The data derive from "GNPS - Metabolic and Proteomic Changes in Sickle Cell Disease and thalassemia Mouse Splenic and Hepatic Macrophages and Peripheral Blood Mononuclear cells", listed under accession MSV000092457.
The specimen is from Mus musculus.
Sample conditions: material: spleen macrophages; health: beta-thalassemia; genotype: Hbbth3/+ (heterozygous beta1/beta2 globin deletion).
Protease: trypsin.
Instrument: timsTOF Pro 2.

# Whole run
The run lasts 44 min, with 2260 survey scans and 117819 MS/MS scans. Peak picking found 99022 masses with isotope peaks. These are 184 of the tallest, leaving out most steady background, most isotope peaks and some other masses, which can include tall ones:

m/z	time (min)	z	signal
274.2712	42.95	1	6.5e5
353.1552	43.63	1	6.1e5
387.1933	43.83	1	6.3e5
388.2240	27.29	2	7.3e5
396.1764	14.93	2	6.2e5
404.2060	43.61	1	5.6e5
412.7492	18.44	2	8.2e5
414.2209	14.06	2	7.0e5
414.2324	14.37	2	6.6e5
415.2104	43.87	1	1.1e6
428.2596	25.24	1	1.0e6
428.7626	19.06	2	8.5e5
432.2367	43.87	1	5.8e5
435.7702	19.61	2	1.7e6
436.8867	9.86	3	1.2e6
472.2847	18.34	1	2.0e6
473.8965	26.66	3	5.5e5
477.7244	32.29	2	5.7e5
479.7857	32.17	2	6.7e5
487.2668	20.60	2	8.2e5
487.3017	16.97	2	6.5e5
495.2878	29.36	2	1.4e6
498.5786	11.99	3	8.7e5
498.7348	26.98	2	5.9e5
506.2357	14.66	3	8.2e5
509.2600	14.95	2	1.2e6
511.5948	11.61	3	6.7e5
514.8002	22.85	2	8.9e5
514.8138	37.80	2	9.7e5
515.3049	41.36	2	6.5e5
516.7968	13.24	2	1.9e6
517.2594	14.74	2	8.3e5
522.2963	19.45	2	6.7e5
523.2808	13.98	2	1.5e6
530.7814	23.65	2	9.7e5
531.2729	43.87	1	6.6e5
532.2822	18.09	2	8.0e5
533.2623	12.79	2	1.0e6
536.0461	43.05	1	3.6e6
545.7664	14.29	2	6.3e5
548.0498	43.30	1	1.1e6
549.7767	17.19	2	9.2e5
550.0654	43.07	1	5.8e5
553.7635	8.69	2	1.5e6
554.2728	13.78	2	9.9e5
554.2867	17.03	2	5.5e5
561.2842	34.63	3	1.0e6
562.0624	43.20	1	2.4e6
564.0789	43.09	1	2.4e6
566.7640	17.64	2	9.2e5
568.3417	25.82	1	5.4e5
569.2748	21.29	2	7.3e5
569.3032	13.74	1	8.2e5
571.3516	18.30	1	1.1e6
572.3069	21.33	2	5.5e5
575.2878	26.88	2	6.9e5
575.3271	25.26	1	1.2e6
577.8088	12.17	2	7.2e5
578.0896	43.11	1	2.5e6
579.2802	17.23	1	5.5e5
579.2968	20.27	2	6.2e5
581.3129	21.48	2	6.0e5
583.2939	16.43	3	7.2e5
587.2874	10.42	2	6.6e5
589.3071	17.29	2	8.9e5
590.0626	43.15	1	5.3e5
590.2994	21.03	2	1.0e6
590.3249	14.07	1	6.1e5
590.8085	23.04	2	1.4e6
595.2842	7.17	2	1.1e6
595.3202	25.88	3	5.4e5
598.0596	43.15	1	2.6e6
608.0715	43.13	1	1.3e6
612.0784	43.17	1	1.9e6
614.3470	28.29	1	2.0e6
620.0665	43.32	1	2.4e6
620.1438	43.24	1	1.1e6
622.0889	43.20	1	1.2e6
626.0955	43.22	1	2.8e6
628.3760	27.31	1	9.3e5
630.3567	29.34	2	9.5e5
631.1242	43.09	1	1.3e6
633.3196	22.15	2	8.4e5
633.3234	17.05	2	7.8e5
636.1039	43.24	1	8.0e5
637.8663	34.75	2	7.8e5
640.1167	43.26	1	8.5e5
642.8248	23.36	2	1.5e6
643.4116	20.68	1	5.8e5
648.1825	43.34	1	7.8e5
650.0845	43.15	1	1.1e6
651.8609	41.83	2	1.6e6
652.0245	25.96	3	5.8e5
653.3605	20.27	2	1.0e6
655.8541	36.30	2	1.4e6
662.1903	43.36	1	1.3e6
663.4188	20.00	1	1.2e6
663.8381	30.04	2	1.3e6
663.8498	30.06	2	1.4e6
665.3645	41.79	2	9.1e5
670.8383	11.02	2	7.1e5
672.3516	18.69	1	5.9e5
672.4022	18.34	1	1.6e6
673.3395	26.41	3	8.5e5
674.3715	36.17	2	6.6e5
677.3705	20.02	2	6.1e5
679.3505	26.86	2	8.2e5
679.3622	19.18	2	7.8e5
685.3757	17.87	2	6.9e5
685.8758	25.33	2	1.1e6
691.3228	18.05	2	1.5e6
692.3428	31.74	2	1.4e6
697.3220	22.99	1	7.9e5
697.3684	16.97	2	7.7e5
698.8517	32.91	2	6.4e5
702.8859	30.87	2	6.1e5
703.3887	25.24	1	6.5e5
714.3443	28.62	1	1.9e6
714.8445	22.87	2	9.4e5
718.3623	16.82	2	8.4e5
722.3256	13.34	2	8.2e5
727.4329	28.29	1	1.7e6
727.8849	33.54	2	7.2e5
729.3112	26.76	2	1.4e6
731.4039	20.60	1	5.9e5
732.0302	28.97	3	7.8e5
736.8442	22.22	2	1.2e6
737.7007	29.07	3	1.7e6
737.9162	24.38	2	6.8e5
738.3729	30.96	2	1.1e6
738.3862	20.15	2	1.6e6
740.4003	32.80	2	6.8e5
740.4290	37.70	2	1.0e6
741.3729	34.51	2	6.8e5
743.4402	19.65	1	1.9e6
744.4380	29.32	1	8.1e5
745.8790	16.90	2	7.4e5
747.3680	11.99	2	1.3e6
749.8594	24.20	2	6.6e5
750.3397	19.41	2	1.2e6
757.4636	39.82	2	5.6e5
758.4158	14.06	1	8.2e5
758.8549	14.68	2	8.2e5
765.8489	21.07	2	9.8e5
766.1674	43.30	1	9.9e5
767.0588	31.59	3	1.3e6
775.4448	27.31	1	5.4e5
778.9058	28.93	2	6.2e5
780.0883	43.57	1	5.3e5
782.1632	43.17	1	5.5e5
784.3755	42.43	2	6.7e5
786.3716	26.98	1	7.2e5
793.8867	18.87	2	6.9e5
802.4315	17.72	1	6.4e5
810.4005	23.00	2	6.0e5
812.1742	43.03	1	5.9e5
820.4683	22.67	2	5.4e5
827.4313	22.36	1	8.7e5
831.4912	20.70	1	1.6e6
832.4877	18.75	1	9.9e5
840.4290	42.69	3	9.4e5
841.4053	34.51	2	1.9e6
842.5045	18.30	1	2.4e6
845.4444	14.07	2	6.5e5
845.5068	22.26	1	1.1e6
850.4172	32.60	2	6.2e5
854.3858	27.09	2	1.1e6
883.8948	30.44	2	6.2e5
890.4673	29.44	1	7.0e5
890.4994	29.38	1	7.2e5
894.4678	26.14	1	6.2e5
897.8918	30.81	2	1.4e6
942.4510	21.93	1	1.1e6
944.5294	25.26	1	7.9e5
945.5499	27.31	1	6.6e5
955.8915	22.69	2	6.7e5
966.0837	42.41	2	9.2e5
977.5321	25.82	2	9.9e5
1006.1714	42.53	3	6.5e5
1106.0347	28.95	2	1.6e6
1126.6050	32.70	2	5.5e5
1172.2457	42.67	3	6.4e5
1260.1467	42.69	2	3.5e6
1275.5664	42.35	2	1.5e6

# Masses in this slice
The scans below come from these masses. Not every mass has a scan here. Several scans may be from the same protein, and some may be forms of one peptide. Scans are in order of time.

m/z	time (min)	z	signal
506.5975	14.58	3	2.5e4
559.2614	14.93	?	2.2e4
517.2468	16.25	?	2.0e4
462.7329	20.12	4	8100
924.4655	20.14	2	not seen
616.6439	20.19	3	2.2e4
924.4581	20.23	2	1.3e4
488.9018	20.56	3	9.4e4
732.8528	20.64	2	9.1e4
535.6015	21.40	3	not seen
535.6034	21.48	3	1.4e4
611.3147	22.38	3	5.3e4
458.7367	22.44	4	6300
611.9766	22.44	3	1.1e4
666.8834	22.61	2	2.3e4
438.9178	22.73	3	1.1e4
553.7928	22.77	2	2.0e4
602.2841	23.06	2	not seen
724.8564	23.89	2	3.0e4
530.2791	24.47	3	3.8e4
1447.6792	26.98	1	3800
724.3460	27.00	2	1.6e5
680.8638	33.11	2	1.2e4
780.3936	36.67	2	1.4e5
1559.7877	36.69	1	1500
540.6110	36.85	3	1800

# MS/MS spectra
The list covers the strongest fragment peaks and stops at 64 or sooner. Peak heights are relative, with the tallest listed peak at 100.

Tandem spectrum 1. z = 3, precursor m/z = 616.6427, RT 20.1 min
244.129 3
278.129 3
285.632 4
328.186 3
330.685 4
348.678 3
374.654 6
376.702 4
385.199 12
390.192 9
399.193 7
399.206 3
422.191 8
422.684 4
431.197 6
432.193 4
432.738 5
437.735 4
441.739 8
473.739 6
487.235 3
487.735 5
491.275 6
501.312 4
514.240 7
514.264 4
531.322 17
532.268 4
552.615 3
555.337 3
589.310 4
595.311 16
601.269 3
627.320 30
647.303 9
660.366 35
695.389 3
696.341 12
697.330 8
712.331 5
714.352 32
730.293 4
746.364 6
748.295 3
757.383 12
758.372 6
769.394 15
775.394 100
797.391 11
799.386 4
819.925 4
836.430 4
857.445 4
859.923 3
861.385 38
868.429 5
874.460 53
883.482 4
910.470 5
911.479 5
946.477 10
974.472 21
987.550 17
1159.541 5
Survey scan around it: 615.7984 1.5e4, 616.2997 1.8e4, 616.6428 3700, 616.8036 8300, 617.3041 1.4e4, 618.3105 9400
Annotation: 244.129 y2-H2O, 328.186 internal LVD, 330.685 y5(2+), 348.678 b6-H2O(2+), 399.206 internal NRQ, 422.191 b7-H2O(2+), 422.684 b7-NH3(2+), 431.197 b7(2+), 437.735 y7(2+), 487.735 b8(2+), 514.240 internal NRQD, 514.264 internal DELR, 531.322 y4, 595.311 precursor-CH4SO(3+), 627.320 b5, 660.366 y5, 696.341 b6-H2O, 697.330 b6-NH3, 714.352 b6, 757.383 y6-H2O, 758.372 y6-NH3, 775.394 y6, 797.391 b7-CH4SO, 861.385 b7, 874.460 y7, 910.470 b8-CH4SO, 911.479 b8-CH4SO isotope, 946.477 a8, 974.472 b8, 987.550 y8
First choice: LNRQDSM[+15.9949]LVDELRDK
Confidence in the match: 0.99
Protein: Eosinophil peroxidase (Epx, P49290)

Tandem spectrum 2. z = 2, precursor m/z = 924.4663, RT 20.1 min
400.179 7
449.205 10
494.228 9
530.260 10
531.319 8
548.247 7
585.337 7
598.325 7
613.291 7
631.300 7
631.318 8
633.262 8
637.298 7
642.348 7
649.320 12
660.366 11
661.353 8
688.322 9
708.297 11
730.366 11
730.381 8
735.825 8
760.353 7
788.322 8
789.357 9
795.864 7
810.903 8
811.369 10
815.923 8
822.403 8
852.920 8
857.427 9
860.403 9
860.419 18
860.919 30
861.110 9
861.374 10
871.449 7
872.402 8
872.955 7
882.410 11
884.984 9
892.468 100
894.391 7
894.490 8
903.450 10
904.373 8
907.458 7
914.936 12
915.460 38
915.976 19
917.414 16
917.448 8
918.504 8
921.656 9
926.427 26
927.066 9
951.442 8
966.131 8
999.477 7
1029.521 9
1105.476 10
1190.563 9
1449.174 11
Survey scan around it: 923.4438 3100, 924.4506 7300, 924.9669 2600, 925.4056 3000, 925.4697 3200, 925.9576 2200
The same neutral mass as scan 1, in a different charge state and at about the same time. Shared peaks include scan 1's b7, y4 and y5.
Annotation: 531.319 y4, 642.348 y5-H2O, 660.366 y5, 810.903 y13(2+), 857.427 y7-NH3, 861.374 b7, 892.468 precursor-CH4SO(2+), 915.460 precursor-H2O(2+)
First choice: LNRQDSM[+15.9949]LVDELRDK
Confidence in the match: 0.90
Protein: Eosinophil peroxidase (Epx, P49290)

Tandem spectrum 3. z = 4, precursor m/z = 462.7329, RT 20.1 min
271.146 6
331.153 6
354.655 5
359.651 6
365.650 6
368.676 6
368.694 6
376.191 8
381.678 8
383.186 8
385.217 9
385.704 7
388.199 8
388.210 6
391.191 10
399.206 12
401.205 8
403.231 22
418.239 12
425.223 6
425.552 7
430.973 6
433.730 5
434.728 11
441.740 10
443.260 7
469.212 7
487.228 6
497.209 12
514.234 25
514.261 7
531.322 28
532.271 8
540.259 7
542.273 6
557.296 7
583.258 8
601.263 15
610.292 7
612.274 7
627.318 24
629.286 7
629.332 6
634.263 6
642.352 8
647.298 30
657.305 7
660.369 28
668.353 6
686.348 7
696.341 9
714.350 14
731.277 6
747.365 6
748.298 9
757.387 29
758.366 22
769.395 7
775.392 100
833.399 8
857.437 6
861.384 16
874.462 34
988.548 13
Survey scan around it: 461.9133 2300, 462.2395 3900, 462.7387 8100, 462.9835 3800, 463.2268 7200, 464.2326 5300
The same neutral mass as scan 1, in a different charge state and at about the same time. The peaks in common include scan 1's b5, b6, b7, y4, y5, y6 and y7.
Annotation: 385.217 internal LRD, 388.199 y6(2+), 399.206 internal NRQ, 418.239 y3, 514.234 internal NRQD, 514.261 internal DELR, 531.322 y4, 610.292 b5-NH3, 627.318 b5, 642.352 y5-H2O, 660.369 y5, 696.341 b6-H2O, 714.350 b6, 757.387 y6-H2O, 758.366 y6-NH3, 775.392 y6, 857.437 y7-NH3, 861.384 b7, 874.462 y7
First choice: LNRQDSM[+15.9949]LVDELRDK
Confidence in the match: 0.99
Protein: Eosinophil peroxidase (Epx, P49290)

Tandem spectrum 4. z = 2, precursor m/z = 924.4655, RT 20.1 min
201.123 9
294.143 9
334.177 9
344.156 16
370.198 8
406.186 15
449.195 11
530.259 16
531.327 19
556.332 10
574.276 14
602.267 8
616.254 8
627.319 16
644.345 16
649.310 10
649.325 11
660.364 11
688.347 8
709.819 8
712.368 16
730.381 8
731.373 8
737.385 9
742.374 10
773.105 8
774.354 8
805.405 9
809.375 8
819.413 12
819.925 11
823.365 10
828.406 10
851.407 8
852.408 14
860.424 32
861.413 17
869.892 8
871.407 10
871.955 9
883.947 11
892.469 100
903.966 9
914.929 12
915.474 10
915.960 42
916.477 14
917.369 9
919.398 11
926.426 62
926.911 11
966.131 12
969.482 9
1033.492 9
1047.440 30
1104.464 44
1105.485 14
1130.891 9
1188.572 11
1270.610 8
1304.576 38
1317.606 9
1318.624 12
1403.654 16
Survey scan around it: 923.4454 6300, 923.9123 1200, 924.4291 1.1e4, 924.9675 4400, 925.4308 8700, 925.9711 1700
Same neutral mass as scan 1, in a different charge state and at about the same time. Shared peaks include scan 1's b5, y4 and y5.
Annotation: 531.327 y4, 627.319 b5, 660.364 y5, 851.407 b14(2+), 892.469 precursor-CH4SO(2+), 915.474 precursor-H2O(2+), 915.960 precursor-NH3(2+), 1188.572 b10, 1317.606 b11, 1318.624 y11-H2O
First choice: LNRQDSM[+15.9949]LVDELRDK
Confidence in the match: 0.90
Protein: Eosinophil peroxidase (Epx, P49290)

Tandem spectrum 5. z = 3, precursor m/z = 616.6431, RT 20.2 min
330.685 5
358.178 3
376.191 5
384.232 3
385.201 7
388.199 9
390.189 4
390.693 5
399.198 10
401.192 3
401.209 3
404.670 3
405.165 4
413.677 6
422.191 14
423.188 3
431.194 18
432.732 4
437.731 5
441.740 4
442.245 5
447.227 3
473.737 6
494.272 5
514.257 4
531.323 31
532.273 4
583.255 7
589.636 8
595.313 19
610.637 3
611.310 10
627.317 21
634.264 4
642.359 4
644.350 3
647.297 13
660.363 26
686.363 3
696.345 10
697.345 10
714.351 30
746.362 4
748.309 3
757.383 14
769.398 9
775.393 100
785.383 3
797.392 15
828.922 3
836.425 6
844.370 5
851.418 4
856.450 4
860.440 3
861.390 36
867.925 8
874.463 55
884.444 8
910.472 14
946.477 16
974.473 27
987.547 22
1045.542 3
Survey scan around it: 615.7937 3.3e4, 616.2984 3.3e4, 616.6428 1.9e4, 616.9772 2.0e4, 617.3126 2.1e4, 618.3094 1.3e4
The same precursor as scan 1 and at about the same time. Shared peaks include that scan's b8, y4, y5, y5(2+), y6, y7, y7(2+) and y8.
Annotation: 330.685 y5(2+), 384.232 b3, 388.199 y6(2+), 401.209 y3-NH3, 422.191 b7-H2O(2+), 431.194 b7(2+), 437.731 y7(2+), 447.227 internal SM[+15.9949]LV, 494.272 y8(2+), 514.257 internal DELR, 531.323 y4, 595.313 precursor-CH4SO(3+), 610.637 precursor-H2O(3+), 611.310 y10(2+), 627.317 b5, 642.359 y5-H2O, 660.363 y5, 696.345 b6-H2O, 714.351 b6, 757.383 y6-H2O, 775.393 y6, 785.383 b13-NH3(2+), 797.392 b7-CH4SO, 844.370 b7-NH3, 851.418 b14(2+), 856.450 y7-H2O, 861.390 b7, 867.925 y14(2+), 874.463 y7, 910.472 b8-CH4SO, 946.477 a8, 974.473 b8, 987.547 y8
First choice: LNRQDSM[+15.9949]LVDELRDK
Confidence in the match: 0.99
Protein: Eosinophil peroxidase (Epx, P49290)

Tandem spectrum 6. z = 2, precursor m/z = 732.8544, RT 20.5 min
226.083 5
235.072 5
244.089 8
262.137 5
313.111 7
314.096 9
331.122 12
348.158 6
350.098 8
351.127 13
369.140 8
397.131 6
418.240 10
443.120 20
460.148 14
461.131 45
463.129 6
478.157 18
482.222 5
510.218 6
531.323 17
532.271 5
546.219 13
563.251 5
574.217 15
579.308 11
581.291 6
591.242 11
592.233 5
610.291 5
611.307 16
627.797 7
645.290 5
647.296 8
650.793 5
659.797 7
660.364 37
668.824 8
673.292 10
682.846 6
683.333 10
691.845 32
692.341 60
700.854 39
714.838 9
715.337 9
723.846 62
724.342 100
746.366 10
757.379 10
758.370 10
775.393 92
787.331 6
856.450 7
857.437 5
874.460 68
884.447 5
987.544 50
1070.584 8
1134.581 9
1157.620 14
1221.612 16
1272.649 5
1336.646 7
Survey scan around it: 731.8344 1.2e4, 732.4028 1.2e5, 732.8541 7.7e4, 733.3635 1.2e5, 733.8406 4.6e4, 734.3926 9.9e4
Relative to scan 3, this peptide measures about 383.21 Da lighter. The peaks in common include scan 3's y3, y4, y5, y6 and y7.
Annotation: 226.083 b2-H2O, 235.072 internal SM[+15.9949], 244.089 b2, 262.137 y2, 313.111 b3-H2O, 314.096 b3-NH3, 331.122 b3, 348.158 internal SM[+15.9949]L, 350.098 internal DSM[+15.9949], 418.240 y3, 460.148 b4-H2O, 461.131 b4-NH3, 478.157 b4, 531.323 y4, 563.251 a5, 574.217 b5-NH3, 579.308 y10-CH4SO(2+), 591.242 b5, 611.307 y10(2+), 650.793 b11-H2O(2+), 659.797 b11(2+), 660.364 y5, 668.824 y11(2+), 673.292 b6-NH3, 700.854 precursor-CH4SO(2+), 723.846 precursor-H2O(2+), 724.342 precursor-NH3(2+), 757.379 y6-H2O, 758.370 y6-NH3, 775.393 y6, 787.331 b7-H2O, 856.450 y7-H2O, 857.437 y7-NH3, 874.460 y7, 987.544 y8, 1070.584 y9-CH4SO, 1134.581 y9, 1157.620 y10-CH4SO, 1221.612 y10, 1336.646 y11
First choice: QDSM[+15.9949]LVDELRDK
Confidence in the match: 0.99
Protein: Eosinophil peroxidase (Epx, P49290)

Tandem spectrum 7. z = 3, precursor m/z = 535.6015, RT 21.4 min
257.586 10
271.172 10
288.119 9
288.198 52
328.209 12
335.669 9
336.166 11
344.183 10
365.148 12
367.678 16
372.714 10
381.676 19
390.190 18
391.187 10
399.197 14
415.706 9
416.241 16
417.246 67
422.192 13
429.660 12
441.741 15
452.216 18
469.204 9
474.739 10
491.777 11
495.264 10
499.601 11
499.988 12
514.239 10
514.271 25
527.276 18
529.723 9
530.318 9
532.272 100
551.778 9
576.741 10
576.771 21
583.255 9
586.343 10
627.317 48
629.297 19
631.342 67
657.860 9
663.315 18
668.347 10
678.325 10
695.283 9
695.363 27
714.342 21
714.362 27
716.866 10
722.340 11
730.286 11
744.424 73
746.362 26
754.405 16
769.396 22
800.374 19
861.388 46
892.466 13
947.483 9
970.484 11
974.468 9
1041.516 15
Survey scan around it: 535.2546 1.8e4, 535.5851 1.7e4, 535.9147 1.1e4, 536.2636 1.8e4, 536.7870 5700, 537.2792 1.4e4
Compared with scan 3, the neutral mass is about 243.12 Da lighter. Recurring here: scan 3's b5, b6 and b7. Shifted by that mass: scan 3's y4 to 288.198 (y2 here), y5 to 417.246 (y3 here), y6 to 532.272 (y4 here), y7 to 631.342 (y5 here).
Annotation: 271.172 y2-NH3, 288.198 y2, 372.714 y6(2+), 417.246 y3, 422.192 b7-H2O(2+), 495.264 b4-NH3, 514.239 internal NRQD, 514.271 y4-H2O, 532.272 y4, 627.317 b5, 631.342 y5, 714.362 b6, 744.424 y6, 746.362 y12(2+), 861.388 b7, 974.468 b8
First choice: LNRQDSM[+15.9949]LVDELR
Confidence in the match: 0.99
Protein: Eosinophil peroxidase (Epx, P49290)

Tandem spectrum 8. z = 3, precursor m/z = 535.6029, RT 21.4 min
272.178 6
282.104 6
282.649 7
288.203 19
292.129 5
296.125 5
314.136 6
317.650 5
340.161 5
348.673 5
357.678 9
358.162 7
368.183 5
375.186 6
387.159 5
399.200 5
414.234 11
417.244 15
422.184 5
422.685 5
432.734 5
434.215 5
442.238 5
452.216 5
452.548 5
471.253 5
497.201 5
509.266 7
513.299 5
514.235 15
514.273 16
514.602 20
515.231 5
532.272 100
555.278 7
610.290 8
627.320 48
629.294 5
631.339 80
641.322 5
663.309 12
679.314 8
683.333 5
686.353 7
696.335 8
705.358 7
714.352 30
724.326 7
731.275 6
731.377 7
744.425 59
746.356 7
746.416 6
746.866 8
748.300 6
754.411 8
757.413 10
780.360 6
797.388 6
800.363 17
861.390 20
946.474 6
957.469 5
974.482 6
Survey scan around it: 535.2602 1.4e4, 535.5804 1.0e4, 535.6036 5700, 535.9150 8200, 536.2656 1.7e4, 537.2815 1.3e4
Same precursor as scan 7 and at about the same time. The peaks in common include that scan's b6, b7, y2, y3, y4, y5, y6 and y12(2+).
Annotation: 288.203 y2, 348.673 b6-H2O(2+), 357.678 b6(2+), 358.162 internal DEL, 417.244 y3, 422.685 b7-NH3(2+), 514.235 internal NRQD, 514.273 precursor-CH4SO(3+), 532.272 y4, 610.290 b5-NH3, 627.320 b5, 631.339 y5, 686.353 a6, 696.335 b6-H2O, 714.352 b6, 744.425 y6, 746.356 y12(2+), 797.388 b7-CH4SO, 861.390 b7
First choice: LNRQDSM[+15.9949]LVDELR
Confidence in the match: 0.99
Protein: Eosinophil peroxidase (Epx, P49290)

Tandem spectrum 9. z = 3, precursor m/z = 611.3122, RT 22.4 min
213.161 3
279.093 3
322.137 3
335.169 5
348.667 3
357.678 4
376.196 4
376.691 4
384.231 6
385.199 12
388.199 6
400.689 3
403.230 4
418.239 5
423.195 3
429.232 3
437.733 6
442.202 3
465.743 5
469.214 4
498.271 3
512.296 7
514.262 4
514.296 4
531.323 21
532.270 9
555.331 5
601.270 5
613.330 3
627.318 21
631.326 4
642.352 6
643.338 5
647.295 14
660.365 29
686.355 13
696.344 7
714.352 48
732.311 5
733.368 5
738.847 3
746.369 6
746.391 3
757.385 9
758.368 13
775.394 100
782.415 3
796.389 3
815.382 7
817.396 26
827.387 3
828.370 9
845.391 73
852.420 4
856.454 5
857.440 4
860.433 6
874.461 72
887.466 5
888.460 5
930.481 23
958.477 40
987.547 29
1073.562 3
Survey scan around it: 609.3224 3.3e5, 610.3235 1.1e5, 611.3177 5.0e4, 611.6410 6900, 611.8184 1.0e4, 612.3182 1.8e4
Compared with scan 3, the neutral mass is about 15.99 Da lighter. Recurring here: that scan's b5, b6, y3, y4, y5, y6, y6(2+) and y7. Moved by the same mass: scan 3's b7 to 845.391.
Annotation: 213.161 internal LV, 357.678 b6(2+), 384.231 b3, 388.199 y6(2+), 418.239 y3, 423.195 b7(2+), 437.733 y7(2+), 512.296 b4, 514.262 internal DELR, 514.296 y4-NH3, 531.323 y4, 627.318 b5, 642.352 y5-H2O, 643.338 y5-NH3, 660.365 y5, 686.355 a6, 696.344 b6-H2O, 714.352 b6, 757.385 y6-H2O, 758.368 y6-NH3, 775.394 y6, 817.396 a7, 827.387 b7-H2O, 828.370 b7-NH3, 845.391 b7, 856.454 y7-H2O, 857.440 y7-NH3, 874.461 y7, 930.481 a8, 958.477 b8, 987.547 y8
First choice: LNRQDSMLVDELRDK
Confidence in the match: 0.99
Protein: Eosinophil peroxidase (Epx, P49290)

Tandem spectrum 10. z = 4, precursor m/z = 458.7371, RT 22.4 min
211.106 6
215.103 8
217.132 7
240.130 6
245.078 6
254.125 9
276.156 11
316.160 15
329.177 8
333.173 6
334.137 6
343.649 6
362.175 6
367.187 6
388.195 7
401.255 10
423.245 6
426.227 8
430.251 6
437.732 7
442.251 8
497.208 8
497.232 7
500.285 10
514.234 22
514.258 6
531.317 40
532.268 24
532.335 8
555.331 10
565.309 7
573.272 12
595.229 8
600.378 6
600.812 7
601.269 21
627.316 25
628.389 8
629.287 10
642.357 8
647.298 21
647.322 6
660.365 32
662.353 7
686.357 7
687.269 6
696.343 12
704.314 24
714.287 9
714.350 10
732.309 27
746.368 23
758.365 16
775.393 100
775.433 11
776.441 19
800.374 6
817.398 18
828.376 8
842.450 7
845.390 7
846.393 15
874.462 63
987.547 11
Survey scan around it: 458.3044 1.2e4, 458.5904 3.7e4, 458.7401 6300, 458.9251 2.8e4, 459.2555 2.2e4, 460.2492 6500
Same neutral mass as scan 9, in a different charge state and at about the same time. Recurring here: that scan's b7, y4, y5, y6, y6(2+), y7, y7(2+) and y8.
Annotation: 211.106 b2-NH3, 215.103 internal VD, 245.078 internal DE, 388.195 y6(2+), 437.732 y7(2+), 514.234 internal NRQD, 514.258 internal DELR, 531.317 y4, 627.316 b5, 642.357 y5-H2O, 660.365 y5, 686.357 a6, 696.343 b6-H2O, 714.350 b6, 758.365 y6-NH3, 775.393 y6, 817.398 a7, 828.376 b7-NH3, 845.390 b7, 874.462 y7, 987.547 y8
First choice: LNRQDSMLVDELRDK
Confidence in the match: 0.99
Protein: Eosinophil peroxidase (Epx, P49290)

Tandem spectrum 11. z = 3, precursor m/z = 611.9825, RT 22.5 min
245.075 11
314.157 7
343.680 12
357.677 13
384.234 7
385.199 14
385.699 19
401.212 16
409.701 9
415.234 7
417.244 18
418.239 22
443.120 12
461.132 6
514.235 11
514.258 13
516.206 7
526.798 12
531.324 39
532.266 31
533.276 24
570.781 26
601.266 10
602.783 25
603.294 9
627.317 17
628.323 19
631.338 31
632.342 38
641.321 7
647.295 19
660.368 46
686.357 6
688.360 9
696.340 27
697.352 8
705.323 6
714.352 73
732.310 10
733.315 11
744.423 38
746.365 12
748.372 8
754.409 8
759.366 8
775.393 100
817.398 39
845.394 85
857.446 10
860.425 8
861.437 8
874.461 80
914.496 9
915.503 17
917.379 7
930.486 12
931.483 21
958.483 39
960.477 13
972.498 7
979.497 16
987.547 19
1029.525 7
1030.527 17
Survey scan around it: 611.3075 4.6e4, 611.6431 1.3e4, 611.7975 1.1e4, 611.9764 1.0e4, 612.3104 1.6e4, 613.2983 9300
Annotation: 245.075 internal DE, 357.677 b6(2+), 384.234 b3, 401.212 y3-NH3, 418.239 y3, 514.235 internal NRQD, 514.258 internal DELR, 531.324 y4, 627.317 b5, 628.323 b5 isotope, 660.368 y5, 686.357 a6, 696.340 b6-H2O, 714.352 b6, 775.393 y6, 817.398 a7, 845.394 b7, 874.461 y7, 930.486 a8, 931.483 a8 isotope, 958.483 b8, 987.547 y8
First choice: LNRQDSMLVDELRDK picked at isotope +2
Confidence in the match: 0.99
Protein: Eosinophil peroxidase (Epx, P49290)

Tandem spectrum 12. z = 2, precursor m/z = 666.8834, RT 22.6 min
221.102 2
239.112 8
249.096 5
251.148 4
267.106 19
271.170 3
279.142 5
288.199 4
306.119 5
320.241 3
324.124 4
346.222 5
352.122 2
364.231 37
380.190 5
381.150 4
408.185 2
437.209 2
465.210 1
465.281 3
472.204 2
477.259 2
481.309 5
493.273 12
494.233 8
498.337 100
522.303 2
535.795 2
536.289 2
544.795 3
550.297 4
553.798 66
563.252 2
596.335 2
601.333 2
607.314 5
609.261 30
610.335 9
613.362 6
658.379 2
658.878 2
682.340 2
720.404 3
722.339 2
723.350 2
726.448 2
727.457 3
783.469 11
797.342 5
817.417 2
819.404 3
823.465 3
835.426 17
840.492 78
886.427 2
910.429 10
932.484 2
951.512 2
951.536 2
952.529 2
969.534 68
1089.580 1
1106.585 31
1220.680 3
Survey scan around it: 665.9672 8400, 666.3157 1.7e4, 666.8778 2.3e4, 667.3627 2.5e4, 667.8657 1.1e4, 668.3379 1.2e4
Annotation: 239.112 internal HE-CO, 249.096 internal HE-H2O, 251.148 internal IH, 267.106 internal HE, 271.170 y2-NH3, 288.199 y2, 346.222 b3-H2O, 364.231 b3, 380.190 internal IHE, 381.150 internal HEGG, 437.209 internal IHEG, 465.281 a4, 481.309 y4-NH3, 493.273 b4, 498.337 y4, 522.303 a5, 544.795 y10-H2O(2+), 550.297 b5, 553.798 y10(2+), 596.335 y5-NH3, 601.333 y11-H2O(2+), 607.314 b6, 610.335 y11(2+), 613.362 y5, 658.379 precursor-NH3(2+), 658.878 precursor-NH3(2+) isotope, 720.404 b7, 726.448 y6, 783.469 y7, 817.417 b8-H2O, 823.465 y8-NH3, 835.426 b8, 840.492 y8, 932.484 b9, 951.536 y9-H2O, 969.534 y9, 1089.580 y10-NH3, 1106.585 y10
First choice: IIHEGGIDPILR
Confidence in the match: 0.99
Protein: Eosinophil peroxidase (Epx, P49290)

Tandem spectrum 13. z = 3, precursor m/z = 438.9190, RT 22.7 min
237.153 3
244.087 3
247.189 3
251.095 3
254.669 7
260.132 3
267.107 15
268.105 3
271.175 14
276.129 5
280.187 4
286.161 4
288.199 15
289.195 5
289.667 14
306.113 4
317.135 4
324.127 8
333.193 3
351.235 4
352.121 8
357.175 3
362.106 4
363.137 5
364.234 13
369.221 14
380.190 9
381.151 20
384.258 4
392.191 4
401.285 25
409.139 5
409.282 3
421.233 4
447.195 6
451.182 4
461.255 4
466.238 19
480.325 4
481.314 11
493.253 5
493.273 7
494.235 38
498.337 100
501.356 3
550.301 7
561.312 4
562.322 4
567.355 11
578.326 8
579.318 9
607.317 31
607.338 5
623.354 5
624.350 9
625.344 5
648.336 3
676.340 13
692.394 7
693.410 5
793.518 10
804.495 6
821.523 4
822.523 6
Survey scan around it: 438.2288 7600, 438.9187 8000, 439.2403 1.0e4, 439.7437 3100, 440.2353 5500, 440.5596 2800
Against scan 12, this peptide measures about 18.02 Da lighter. Shared peaks include that scan's b3, b4, b5, b6, y2 and y4.
Annotation: 267.107 internal HE, 271.175 y2-NH3, 288.199 y2, 289.667 y5-NH3(2+), 324.127 internal HEG, 357.175 internal EGGI, 364.234 b3, 380.190 internal IHE, 381.151 internal HEGG, 384.258 y3-NH3, 401.285 y3, 480.325 y4-H2O, 481.314 y4-NH3, 493.273 b4, 498.337 y4, 550.301 b5, 578.326 y5-NH3, 579.318 a6, 607.317 b6
First choice: IIHEGGID[-18.0106]PILR
Confidence in the match: 0.90
Protein: Eosinophil peroxidase (Epx, P49290)

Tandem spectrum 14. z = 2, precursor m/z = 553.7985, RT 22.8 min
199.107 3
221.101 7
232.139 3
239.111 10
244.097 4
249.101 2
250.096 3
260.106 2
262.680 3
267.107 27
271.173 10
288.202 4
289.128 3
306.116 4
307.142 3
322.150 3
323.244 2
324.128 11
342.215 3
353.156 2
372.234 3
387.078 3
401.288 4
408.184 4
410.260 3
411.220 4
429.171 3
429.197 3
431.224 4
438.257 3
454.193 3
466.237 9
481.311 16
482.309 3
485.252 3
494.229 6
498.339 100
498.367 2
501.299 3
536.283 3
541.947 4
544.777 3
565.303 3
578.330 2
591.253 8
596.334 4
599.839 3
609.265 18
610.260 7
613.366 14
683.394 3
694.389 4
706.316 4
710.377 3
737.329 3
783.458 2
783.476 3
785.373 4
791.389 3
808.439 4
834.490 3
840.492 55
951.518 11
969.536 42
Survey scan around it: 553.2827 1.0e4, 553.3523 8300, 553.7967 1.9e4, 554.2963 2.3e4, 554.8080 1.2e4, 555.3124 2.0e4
Against scan 12, the neutral mass is about 226.17 Da lighter. The peaks in common include that scan's y2, y4, y5, y7, y8 and y9. Shifted by that mass: scan 12's b4 to 267.107 (b2 here), b5 to 324.128 (b3 here), b7 to 494.229 (b5 here), b8 to 609.265 (b6 here), b9 to 706.316 (b7 here).
Annotation: 239.111 a2, 249.101 b2-H2O, 267.107 b2, 271.173 y2-NH3, 288.202 y2, 306.116 b3-H2O, 324.128 b3, 401.288 y3, 466.237 a5, 481.311 y4-NH3, 494.229 b5, 498.339 y4, 591.253 b6-H2O, 596.334 y5-NH3, 609.265 b6, 613.366 y5, 706.316 b7, 783.476 y7, 840.492 y8, 951.518 y9-H2O, 969.536 y9
First choice: HEGGIDPILR
Confidence in the match: 0.99
Protein: Eosinophil peroxidase (Epx, P49290)

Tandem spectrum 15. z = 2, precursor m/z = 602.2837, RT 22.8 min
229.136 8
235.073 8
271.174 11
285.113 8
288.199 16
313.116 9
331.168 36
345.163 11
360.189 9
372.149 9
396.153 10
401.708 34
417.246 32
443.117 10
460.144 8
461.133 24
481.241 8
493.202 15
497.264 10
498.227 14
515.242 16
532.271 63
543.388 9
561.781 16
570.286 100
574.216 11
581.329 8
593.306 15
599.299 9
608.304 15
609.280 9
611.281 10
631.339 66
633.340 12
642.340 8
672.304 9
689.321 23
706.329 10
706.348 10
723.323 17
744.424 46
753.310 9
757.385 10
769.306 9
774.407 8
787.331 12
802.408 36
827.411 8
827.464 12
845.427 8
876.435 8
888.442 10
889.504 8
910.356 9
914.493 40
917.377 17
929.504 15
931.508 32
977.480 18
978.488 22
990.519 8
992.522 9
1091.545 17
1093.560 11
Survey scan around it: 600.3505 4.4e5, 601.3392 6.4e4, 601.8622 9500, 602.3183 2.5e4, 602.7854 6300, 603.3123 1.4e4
Against scan 7, the neutral mass is about 401.23 Da lighter. The peaks in common include scan 7's y2, y3, y4, y5 and y6.
Annotation: 271.174 y2-NH3, 288.199 y2, 313.116 b3, 396.153 b4-CH4SO, 417.246 y3, 443.117 b4-NH3, 460.144 b4, 481.241 y8-NH3(2+), 515.242 y4-NH3, 532.271 y4, 570.286 precursor-CH4SO(2+), 608.304 b6-CH4SO, 631.339 y5, 672.304 b6, 744.424 y6, 769.306 b7-H2O, 787.331 b7, 827.464 y7-CH4SO, 914.493 y8-CH4SO, 978.488 y8
First choice: QD[-18.0106]SM[+15.9949]LVDELR
Confidence in the match: 0.85
Alternatives: another sequence or form (0.15)
Protein: Eosinophil peroxidase (Epx, P49290)

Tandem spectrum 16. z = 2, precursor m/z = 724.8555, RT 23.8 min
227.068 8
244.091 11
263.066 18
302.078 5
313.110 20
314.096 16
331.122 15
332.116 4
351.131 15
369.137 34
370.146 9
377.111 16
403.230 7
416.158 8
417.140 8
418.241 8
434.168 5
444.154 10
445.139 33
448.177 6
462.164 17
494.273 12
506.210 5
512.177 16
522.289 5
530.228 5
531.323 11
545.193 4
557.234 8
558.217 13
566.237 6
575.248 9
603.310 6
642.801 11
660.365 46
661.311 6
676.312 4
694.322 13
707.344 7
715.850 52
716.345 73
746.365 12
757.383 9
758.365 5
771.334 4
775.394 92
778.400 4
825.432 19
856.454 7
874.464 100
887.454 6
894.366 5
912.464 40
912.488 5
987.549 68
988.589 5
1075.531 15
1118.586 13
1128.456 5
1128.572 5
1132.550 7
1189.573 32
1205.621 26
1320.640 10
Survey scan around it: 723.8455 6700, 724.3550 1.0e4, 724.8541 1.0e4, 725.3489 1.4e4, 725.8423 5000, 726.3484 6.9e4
Relative to scan 6, the neutral mass is about 16.00 Da lighter. Shared peaks include that scan's b2, b3, y3, y4, y5, y6, y7 and y8. Moved by the same mass, divided by the ion's charge: scan 6's b4 to 462.164, b5 to 575.248, y9 to 1118.586, y10 to 1205.621, y10(2+) to 603.310.
Annotation: 227.068 b2-NH3, 244.091 b2, 313.110 b3-H2O, 314.096 b3-NH3, 331.122 b3, 418.241 y3, 434.168 a4, 444.154 b4-H2O, 445.139 b4-NH3, 462.164 b4, 494.273 y8(2+), 531.323 y4, 557.234 b5-H2O, 558.217 b5-NH3, 575.248 b5, 603.310 y10(2+), 642.801 b11-H2O(2+), 660.365 y5, 715.850 precursor-H2O(2+), 716.345 precursor-NH3(2+), 757.383 y6-H2O, 758.365 y6-NH3, 771.334 b7-H2O, 775.394 y6, 856.454 y7-H2O, 874.464 y7, 987.549 y8, 1118.586 y9, 1205.621 y10, 1320.640 y11
First choice: QDSMLVDELRDK
Confidence in the match: 0.99
Protein: Eosinophil peroxidase (Epx, P49290)

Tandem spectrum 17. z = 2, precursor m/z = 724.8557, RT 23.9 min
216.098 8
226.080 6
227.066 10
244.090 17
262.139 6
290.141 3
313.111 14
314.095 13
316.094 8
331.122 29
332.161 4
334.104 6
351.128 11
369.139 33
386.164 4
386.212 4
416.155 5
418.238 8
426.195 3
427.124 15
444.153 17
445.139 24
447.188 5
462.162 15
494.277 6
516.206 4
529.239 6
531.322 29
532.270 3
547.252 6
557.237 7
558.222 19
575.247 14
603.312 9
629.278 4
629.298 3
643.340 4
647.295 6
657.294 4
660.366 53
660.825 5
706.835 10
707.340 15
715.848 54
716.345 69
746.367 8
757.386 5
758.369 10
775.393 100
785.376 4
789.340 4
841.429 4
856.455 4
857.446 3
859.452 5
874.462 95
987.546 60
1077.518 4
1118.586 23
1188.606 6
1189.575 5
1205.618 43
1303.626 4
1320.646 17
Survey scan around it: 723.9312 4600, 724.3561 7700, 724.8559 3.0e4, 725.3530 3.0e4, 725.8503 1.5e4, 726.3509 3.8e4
Same precursor as scan 16 and at about the same time. Shared peaks include that scan's y6, y7, y8, y8(2+), y9, y10, y10(2+) and y11.
Annotation: 216.098 a2, 226.080 b2-H2O, 227.066 b2-NH3, 244.090 b2, 262.139 y2, 313.111 b3-H2O, 314.095 b3-NH3, 316.094 internal DSM-H2O, 331.122 b3, 332.161 internal SML, 334.104 internal DSM, 418.238 y3, 444.153 b4-H2O, 445.139 b4-NH3, 447.188 internal DSML, 462.162 b4, 494.277 y8(2+), 531.322 y4, 547.252 a5, 557.237 b5-H2O, 558.222 b5-NH3, 575.247 b5, 603.312 y10(2+), 643.340 y5-NH3, 657.294 b6-NH3, 660.366 y5, 660.825 y11(2+), 715.848 precursor-H2O(2+), 716.345 precursor-NH3(2+), 757.386 y6-H2O, 758.369 y6-NH3, 775.393 y6, 789.340 b7, 856.455 y7-H2O, 874.462 y7, 987.546 y8, 1118.586 y9, 1205.618 y10, 1303.626 y11-NH3, 1320.646 y11
First choice: QDSMLVDELRDK
Confidence in the match: 0.99
Protein: Eosinophil peroxidase (Epx, P49290)

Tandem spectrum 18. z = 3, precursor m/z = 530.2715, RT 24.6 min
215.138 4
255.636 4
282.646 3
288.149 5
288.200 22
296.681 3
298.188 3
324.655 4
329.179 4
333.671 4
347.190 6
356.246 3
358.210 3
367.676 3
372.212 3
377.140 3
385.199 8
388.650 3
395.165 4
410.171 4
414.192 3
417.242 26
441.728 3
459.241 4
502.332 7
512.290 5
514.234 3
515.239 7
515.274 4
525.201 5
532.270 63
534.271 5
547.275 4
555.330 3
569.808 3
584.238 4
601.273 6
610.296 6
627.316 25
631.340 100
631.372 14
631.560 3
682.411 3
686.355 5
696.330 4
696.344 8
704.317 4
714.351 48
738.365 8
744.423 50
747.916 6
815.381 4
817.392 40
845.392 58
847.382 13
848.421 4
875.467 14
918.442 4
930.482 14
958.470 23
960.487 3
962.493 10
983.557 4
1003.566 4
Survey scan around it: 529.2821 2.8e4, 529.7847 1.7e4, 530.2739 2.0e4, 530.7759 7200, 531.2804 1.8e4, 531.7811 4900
Against scan 7, this peptide measures about 15.99 Da lighter. Shared peaks include that scan's b5, b6, y2, y3, y4, y5 and y6. Moved by the same mass, divided by the ion's charge: that scan's b7 to 845.392, b8 to 958.470, y12(2+) to 738.365.
Annotation: 288.200 y2, 356.246 a3, 414.192 b7-H2O(2+), 417.242 y3, 512.290 b4, 514.234 internal NRQD, 515.239 y4-NH3, 532.270 y4, 610.296 b5-NH3, 627.316 b5, 631.340 y5, 686.355 a6, 696.344 b6-H2O, 714.351 b6, 738.365 y12(2+), 744.423 y6, 817.392 a7, 845.392 b7, 875.467 y7, 930.482 a8, 958.470 b8, 962.493 y8
First choice: LNRQDSMLVDELR
Confidence in the match: 0.99
Protein: Eosinophil peroxidase (Epx, P49290)

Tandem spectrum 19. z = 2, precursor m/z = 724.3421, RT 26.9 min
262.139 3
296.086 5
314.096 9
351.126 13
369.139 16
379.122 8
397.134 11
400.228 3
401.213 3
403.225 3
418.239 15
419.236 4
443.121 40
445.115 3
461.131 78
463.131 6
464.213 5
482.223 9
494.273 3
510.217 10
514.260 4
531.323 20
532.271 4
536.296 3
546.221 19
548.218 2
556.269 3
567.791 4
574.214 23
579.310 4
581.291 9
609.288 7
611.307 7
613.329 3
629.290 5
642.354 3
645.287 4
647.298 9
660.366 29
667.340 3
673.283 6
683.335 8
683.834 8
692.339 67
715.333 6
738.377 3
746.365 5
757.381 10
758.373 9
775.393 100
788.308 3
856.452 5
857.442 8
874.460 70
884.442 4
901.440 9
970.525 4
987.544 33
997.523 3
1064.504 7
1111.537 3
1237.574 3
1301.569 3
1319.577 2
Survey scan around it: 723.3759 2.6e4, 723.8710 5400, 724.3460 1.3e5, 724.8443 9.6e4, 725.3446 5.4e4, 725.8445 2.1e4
Relative to scan 6, this peptide measures about 17.02 Da lighter. Recurring here: that scan's y2, y3, y4, y5, y6, y7, y8 and y10(2+). Moved by the same mass: scan 6's b3 to 314.096, b4 to 461.131, b5 to 574.214.
Annotation: 262.139 y2, 296.086 b3-H2O, 314.096 b3, 397.134 b4-CH4SO, 400.228 y3-H2O, 401.213 y3-NH3, 418.239 y3, 443.121 b4-H2O, 461.131 b4, 494.273 y8(2+), 510.217 b5-CH4SO, 514.260 internal DELR, 531.323 y4, 546.221 a5, 567.791 y9(2+), 574.214 b5, 579.310 y10-CH4SO(2+), 609.288 b6-CH4SO, 611.307 y10(2+), 642.354 y5-H2O, 645.287 a6, 660.366 y5, 673.283 b6, 692.339 precursor-CH4SO(2+), 715.333 precursor-H2O(2+), 757.381 y6-H2O, 775.393 y6, 788.308 b7, 856.452 y7-H2O, 874.460 y7, 987.544 y8, 1301.569 b11
First choice: [-17.0265]-QDSM[+15.9949]LVDELRDK
Confidence in the match: 0.99
Protein: Eosinophil peroxidase (Epx, P49290)

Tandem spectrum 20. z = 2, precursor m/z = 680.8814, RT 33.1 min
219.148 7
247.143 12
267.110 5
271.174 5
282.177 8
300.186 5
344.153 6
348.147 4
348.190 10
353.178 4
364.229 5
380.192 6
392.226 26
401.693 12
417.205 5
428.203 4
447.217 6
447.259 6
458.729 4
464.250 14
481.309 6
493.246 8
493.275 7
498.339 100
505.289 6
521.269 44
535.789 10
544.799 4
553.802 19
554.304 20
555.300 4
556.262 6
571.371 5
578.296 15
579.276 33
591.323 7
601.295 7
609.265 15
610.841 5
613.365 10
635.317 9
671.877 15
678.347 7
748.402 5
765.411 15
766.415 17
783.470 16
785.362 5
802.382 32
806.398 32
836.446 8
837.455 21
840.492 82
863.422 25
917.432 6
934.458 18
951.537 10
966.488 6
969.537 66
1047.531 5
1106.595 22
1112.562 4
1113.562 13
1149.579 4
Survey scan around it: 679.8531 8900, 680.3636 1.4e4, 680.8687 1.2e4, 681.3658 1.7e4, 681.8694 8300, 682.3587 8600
Relative to scan 12, this peptide measures about 28.00 Da heavier. Recurring here: scan 12's y4, y5, y7, y8, y9, y10 and y10(2+). Shifted by that mass: that scan's b3 to 392.226, b4 to 521.269, b5 to 578.296, b6 to 635.317, b7 to 748.402.
Annotation: 267.110 internal HE, 271.174 y2-NH3, 364.229 a3, 380.192 internal IHE, 392.226 b3, 481.309 y4-NH3, 493.275 a4, 498.339 y4, 521.269 b4, 544.799 y10-H2O(2+), 553.802 y10(2+), 554.304 y10(2+) isotope, 578.296 b5, 613.365 y5, 635.317 b6, 671.877 precursor-H2O(2+), 748.402 b7, 783.470 y7, 840.492 y8, 863.422 b8, 951.537 y9-H2O, 969.537 y9, 1106.595 y10
First choice: [+27.9949]-IIHEGGIDPILR
Confidence in the match: 0.85
Alternatives: another sequence or form (0.15)
Protein: Eosinophil peroxidase (Epx, P49290)

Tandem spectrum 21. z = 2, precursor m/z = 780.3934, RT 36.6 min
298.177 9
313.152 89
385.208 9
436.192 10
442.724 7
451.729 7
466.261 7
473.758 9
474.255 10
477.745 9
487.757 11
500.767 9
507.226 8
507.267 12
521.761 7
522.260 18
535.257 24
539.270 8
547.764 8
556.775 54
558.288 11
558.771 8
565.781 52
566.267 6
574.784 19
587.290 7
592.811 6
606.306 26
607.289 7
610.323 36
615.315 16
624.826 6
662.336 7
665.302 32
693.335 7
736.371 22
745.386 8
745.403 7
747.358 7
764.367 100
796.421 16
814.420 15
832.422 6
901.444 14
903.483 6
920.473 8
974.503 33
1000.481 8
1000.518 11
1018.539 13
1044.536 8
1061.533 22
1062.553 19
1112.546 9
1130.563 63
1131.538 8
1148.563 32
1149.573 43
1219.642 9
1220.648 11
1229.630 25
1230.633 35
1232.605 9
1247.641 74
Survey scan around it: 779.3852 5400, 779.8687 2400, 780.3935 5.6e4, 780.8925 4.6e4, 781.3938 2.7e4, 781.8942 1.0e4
Annotation: 298.177 internal PLS, 313.152 y2, 385.208 internal PLSS, 436.192 internal PNSH, 487.757 b10(2+), 522.260 b11-H2O(2+), 535.257 internal PNSHV, 565.781 b12-H2O(2+), 566.267 b12-NH3(2+), 574.784 b12(2+), 615.315 b13-H2O(2+), 665.302 b7, 736.371 y14-NH3(2+), 764.367 b8, 796.421 y7, 974.503 b10, 1061.533 b11, 1130.563 b12-H2O, 1131.538 b12-NH3, 1148.563 b12, 1149.573 b12 isotope, 1219.642 a13, 1220.648 a13 isotope, 1229.630 b13-H2O, 1230.633 b13-H2O isotope, 1247.641 b13
First choice: ASAPNSHVPLSSVFF
Confidence in the match: 0.80
Alternatives: another sequence or form (0.20)
Protein: Eosinophil peroxidase (Epx, P49290), if the peptide is right

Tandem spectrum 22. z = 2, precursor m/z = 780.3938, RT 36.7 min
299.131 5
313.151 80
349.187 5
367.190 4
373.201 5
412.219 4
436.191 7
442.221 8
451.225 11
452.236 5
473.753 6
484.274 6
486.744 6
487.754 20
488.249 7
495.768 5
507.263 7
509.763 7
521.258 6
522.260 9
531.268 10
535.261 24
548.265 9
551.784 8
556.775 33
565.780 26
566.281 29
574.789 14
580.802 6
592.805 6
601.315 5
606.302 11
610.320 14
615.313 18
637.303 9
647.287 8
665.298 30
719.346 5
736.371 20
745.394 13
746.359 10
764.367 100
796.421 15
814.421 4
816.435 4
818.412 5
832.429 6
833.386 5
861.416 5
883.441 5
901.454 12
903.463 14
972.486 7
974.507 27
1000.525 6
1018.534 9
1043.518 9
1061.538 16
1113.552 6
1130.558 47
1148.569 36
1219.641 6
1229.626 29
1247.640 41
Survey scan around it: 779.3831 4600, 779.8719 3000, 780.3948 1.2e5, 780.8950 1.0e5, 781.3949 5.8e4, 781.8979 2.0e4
Annotation: 313.151 y2, 412.219 y3, 436.191 internal PNSH, 484.274 internal PLSSV, 487.754 b10(2+), 522.260 b11-H2O(2+), 531.268 b11(2+), 535.261 internal PNSHV, 565.780 b12-H2O(2+), 566.281 b12-NH3(2+), 574.789 b12(2+), 615.313 b13-H2O(2+), 637.303 a7, 647.287 b7-H2O, 665.298 b7, 736.371 y14-NH3(2+), 746.359 b8-H2O, 764.367 b8, 796.421 y7, 861.416 b9, 974.507 b10, 1043.518 b11-H2O, 1061.538 b11, 1130.558 b12-H2O, 1148.569 b12, 1219.641 a13, 1229.626 b13-H2O, 1247.640 b13
First choice: ASAPNSHVPLSSVFF
Confidence in the match: 0.99
Protein: Eosinophil peroxidase (Epx, P49290)

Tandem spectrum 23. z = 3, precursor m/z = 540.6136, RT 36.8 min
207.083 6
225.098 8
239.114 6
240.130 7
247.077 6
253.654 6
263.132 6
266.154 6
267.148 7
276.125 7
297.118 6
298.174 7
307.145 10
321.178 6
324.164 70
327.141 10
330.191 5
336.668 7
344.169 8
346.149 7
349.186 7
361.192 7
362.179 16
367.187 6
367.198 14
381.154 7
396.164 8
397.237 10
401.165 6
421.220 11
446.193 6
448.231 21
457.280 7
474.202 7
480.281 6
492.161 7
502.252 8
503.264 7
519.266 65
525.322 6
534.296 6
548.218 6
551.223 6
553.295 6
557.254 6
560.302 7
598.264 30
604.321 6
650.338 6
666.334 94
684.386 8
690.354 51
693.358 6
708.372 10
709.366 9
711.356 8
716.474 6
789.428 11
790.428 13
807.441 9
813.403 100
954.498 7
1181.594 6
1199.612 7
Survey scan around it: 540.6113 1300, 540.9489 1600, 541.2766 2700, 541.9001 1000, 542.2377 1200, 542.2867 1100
Annotation: 225.098 b2, 298.174 internal PLS, 324.164 b3, 344.169 y2-NH3, 361.192 y2, 421.220 b4, 448.231 y3, 519.266 y4, 534.296 b5, 666.334 y5, 690.354 b7-H2O, 708.372 b7, 789.428 b8-H2O, 807.441 b8, 813.403 y6, 954.498 b9, 1181.594 y10-H2O, 1199.612 y10
First choice: SHVPLSSVFFASWR
Confidence in the match: 0.99
Protein: Eosinophil peroxidase (Epx, P49290)

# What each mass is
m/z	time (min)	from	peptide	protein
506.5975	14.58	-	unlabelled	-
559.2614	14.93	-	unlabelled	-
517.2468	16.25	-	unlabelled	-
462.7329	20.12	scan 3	LNRQDSM[+15.9949]LVDELRDK	Epx
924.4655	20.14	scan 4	LNRQDSM[+15.9949]LVDELRDK	Epx
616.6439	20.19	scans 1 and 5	LNRQDSM[+15.9949]LVDELRDK	Epx
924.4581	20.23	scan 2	LNRQDSM[+15.9949]LVDELRDK	Epx
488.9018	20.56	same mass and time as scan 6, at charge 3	QDSM[+15.9949]LVDELRDK	Epx
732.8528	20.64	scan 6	QDSM[+15.9949]LVDELRDK	Epx
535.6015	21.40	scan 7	LNRQDSM[+15.9949]LVDELR	Epx
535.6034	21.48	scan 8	LNRQDSM[+15.9949]LVDELR	Epx
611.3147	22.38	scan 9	LNRQDSMLVDELRDK	Epx
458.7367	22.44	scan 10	LNRQDSMLVDELRDK	Epx
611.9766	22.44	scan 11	LNRQDSMLVDELRDK picked at isotope +2	Epx
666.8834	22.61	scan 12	IIHEGGIDPILR	Epx
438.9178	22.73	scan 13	IIHEGGID[-18.0106]PILR	Epx
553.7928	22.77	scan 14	HEGGIDPILR	Epx
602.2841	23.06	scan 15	QD[-18.0106]SM[+15.9949]LVDELR	Epx
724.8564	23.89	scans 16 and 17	QDSMLVDELRDK	Epx
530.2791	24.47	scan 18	LNRQDSMLVDELR	Epx
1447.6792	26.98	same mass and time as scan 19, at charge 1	[-17.0265]-QDSM[+15.9949]LVDELRDK	Epx
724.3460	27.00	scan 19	[-17.0265]-QDSM[+15.9949]LVDELRDK	Epx
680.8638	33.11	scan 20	[+27.9949]-IIHEGGIDPILR	Epx
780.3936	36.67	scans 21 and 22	ASAPNSHVPLSSVFF	Epx
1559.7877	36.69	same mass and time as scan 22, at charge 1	ASAPNSHVPLSSVFF	Epx
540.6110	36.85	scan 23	SHVPLSSVFFASWR	Epx

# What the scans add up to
- Scans 1, 2, 3, 4, 5, 6, 7, 8, 9, 10, 11, 12, 13, 14, 15, 16, 17, 18, 19, 20, 22 and 23: 8 peptides of Eosinophil peroxidase (Epx, P49290). These scans cover residues 491-521 and 530-544 of its 716 residues. Scan 21 may belong here too.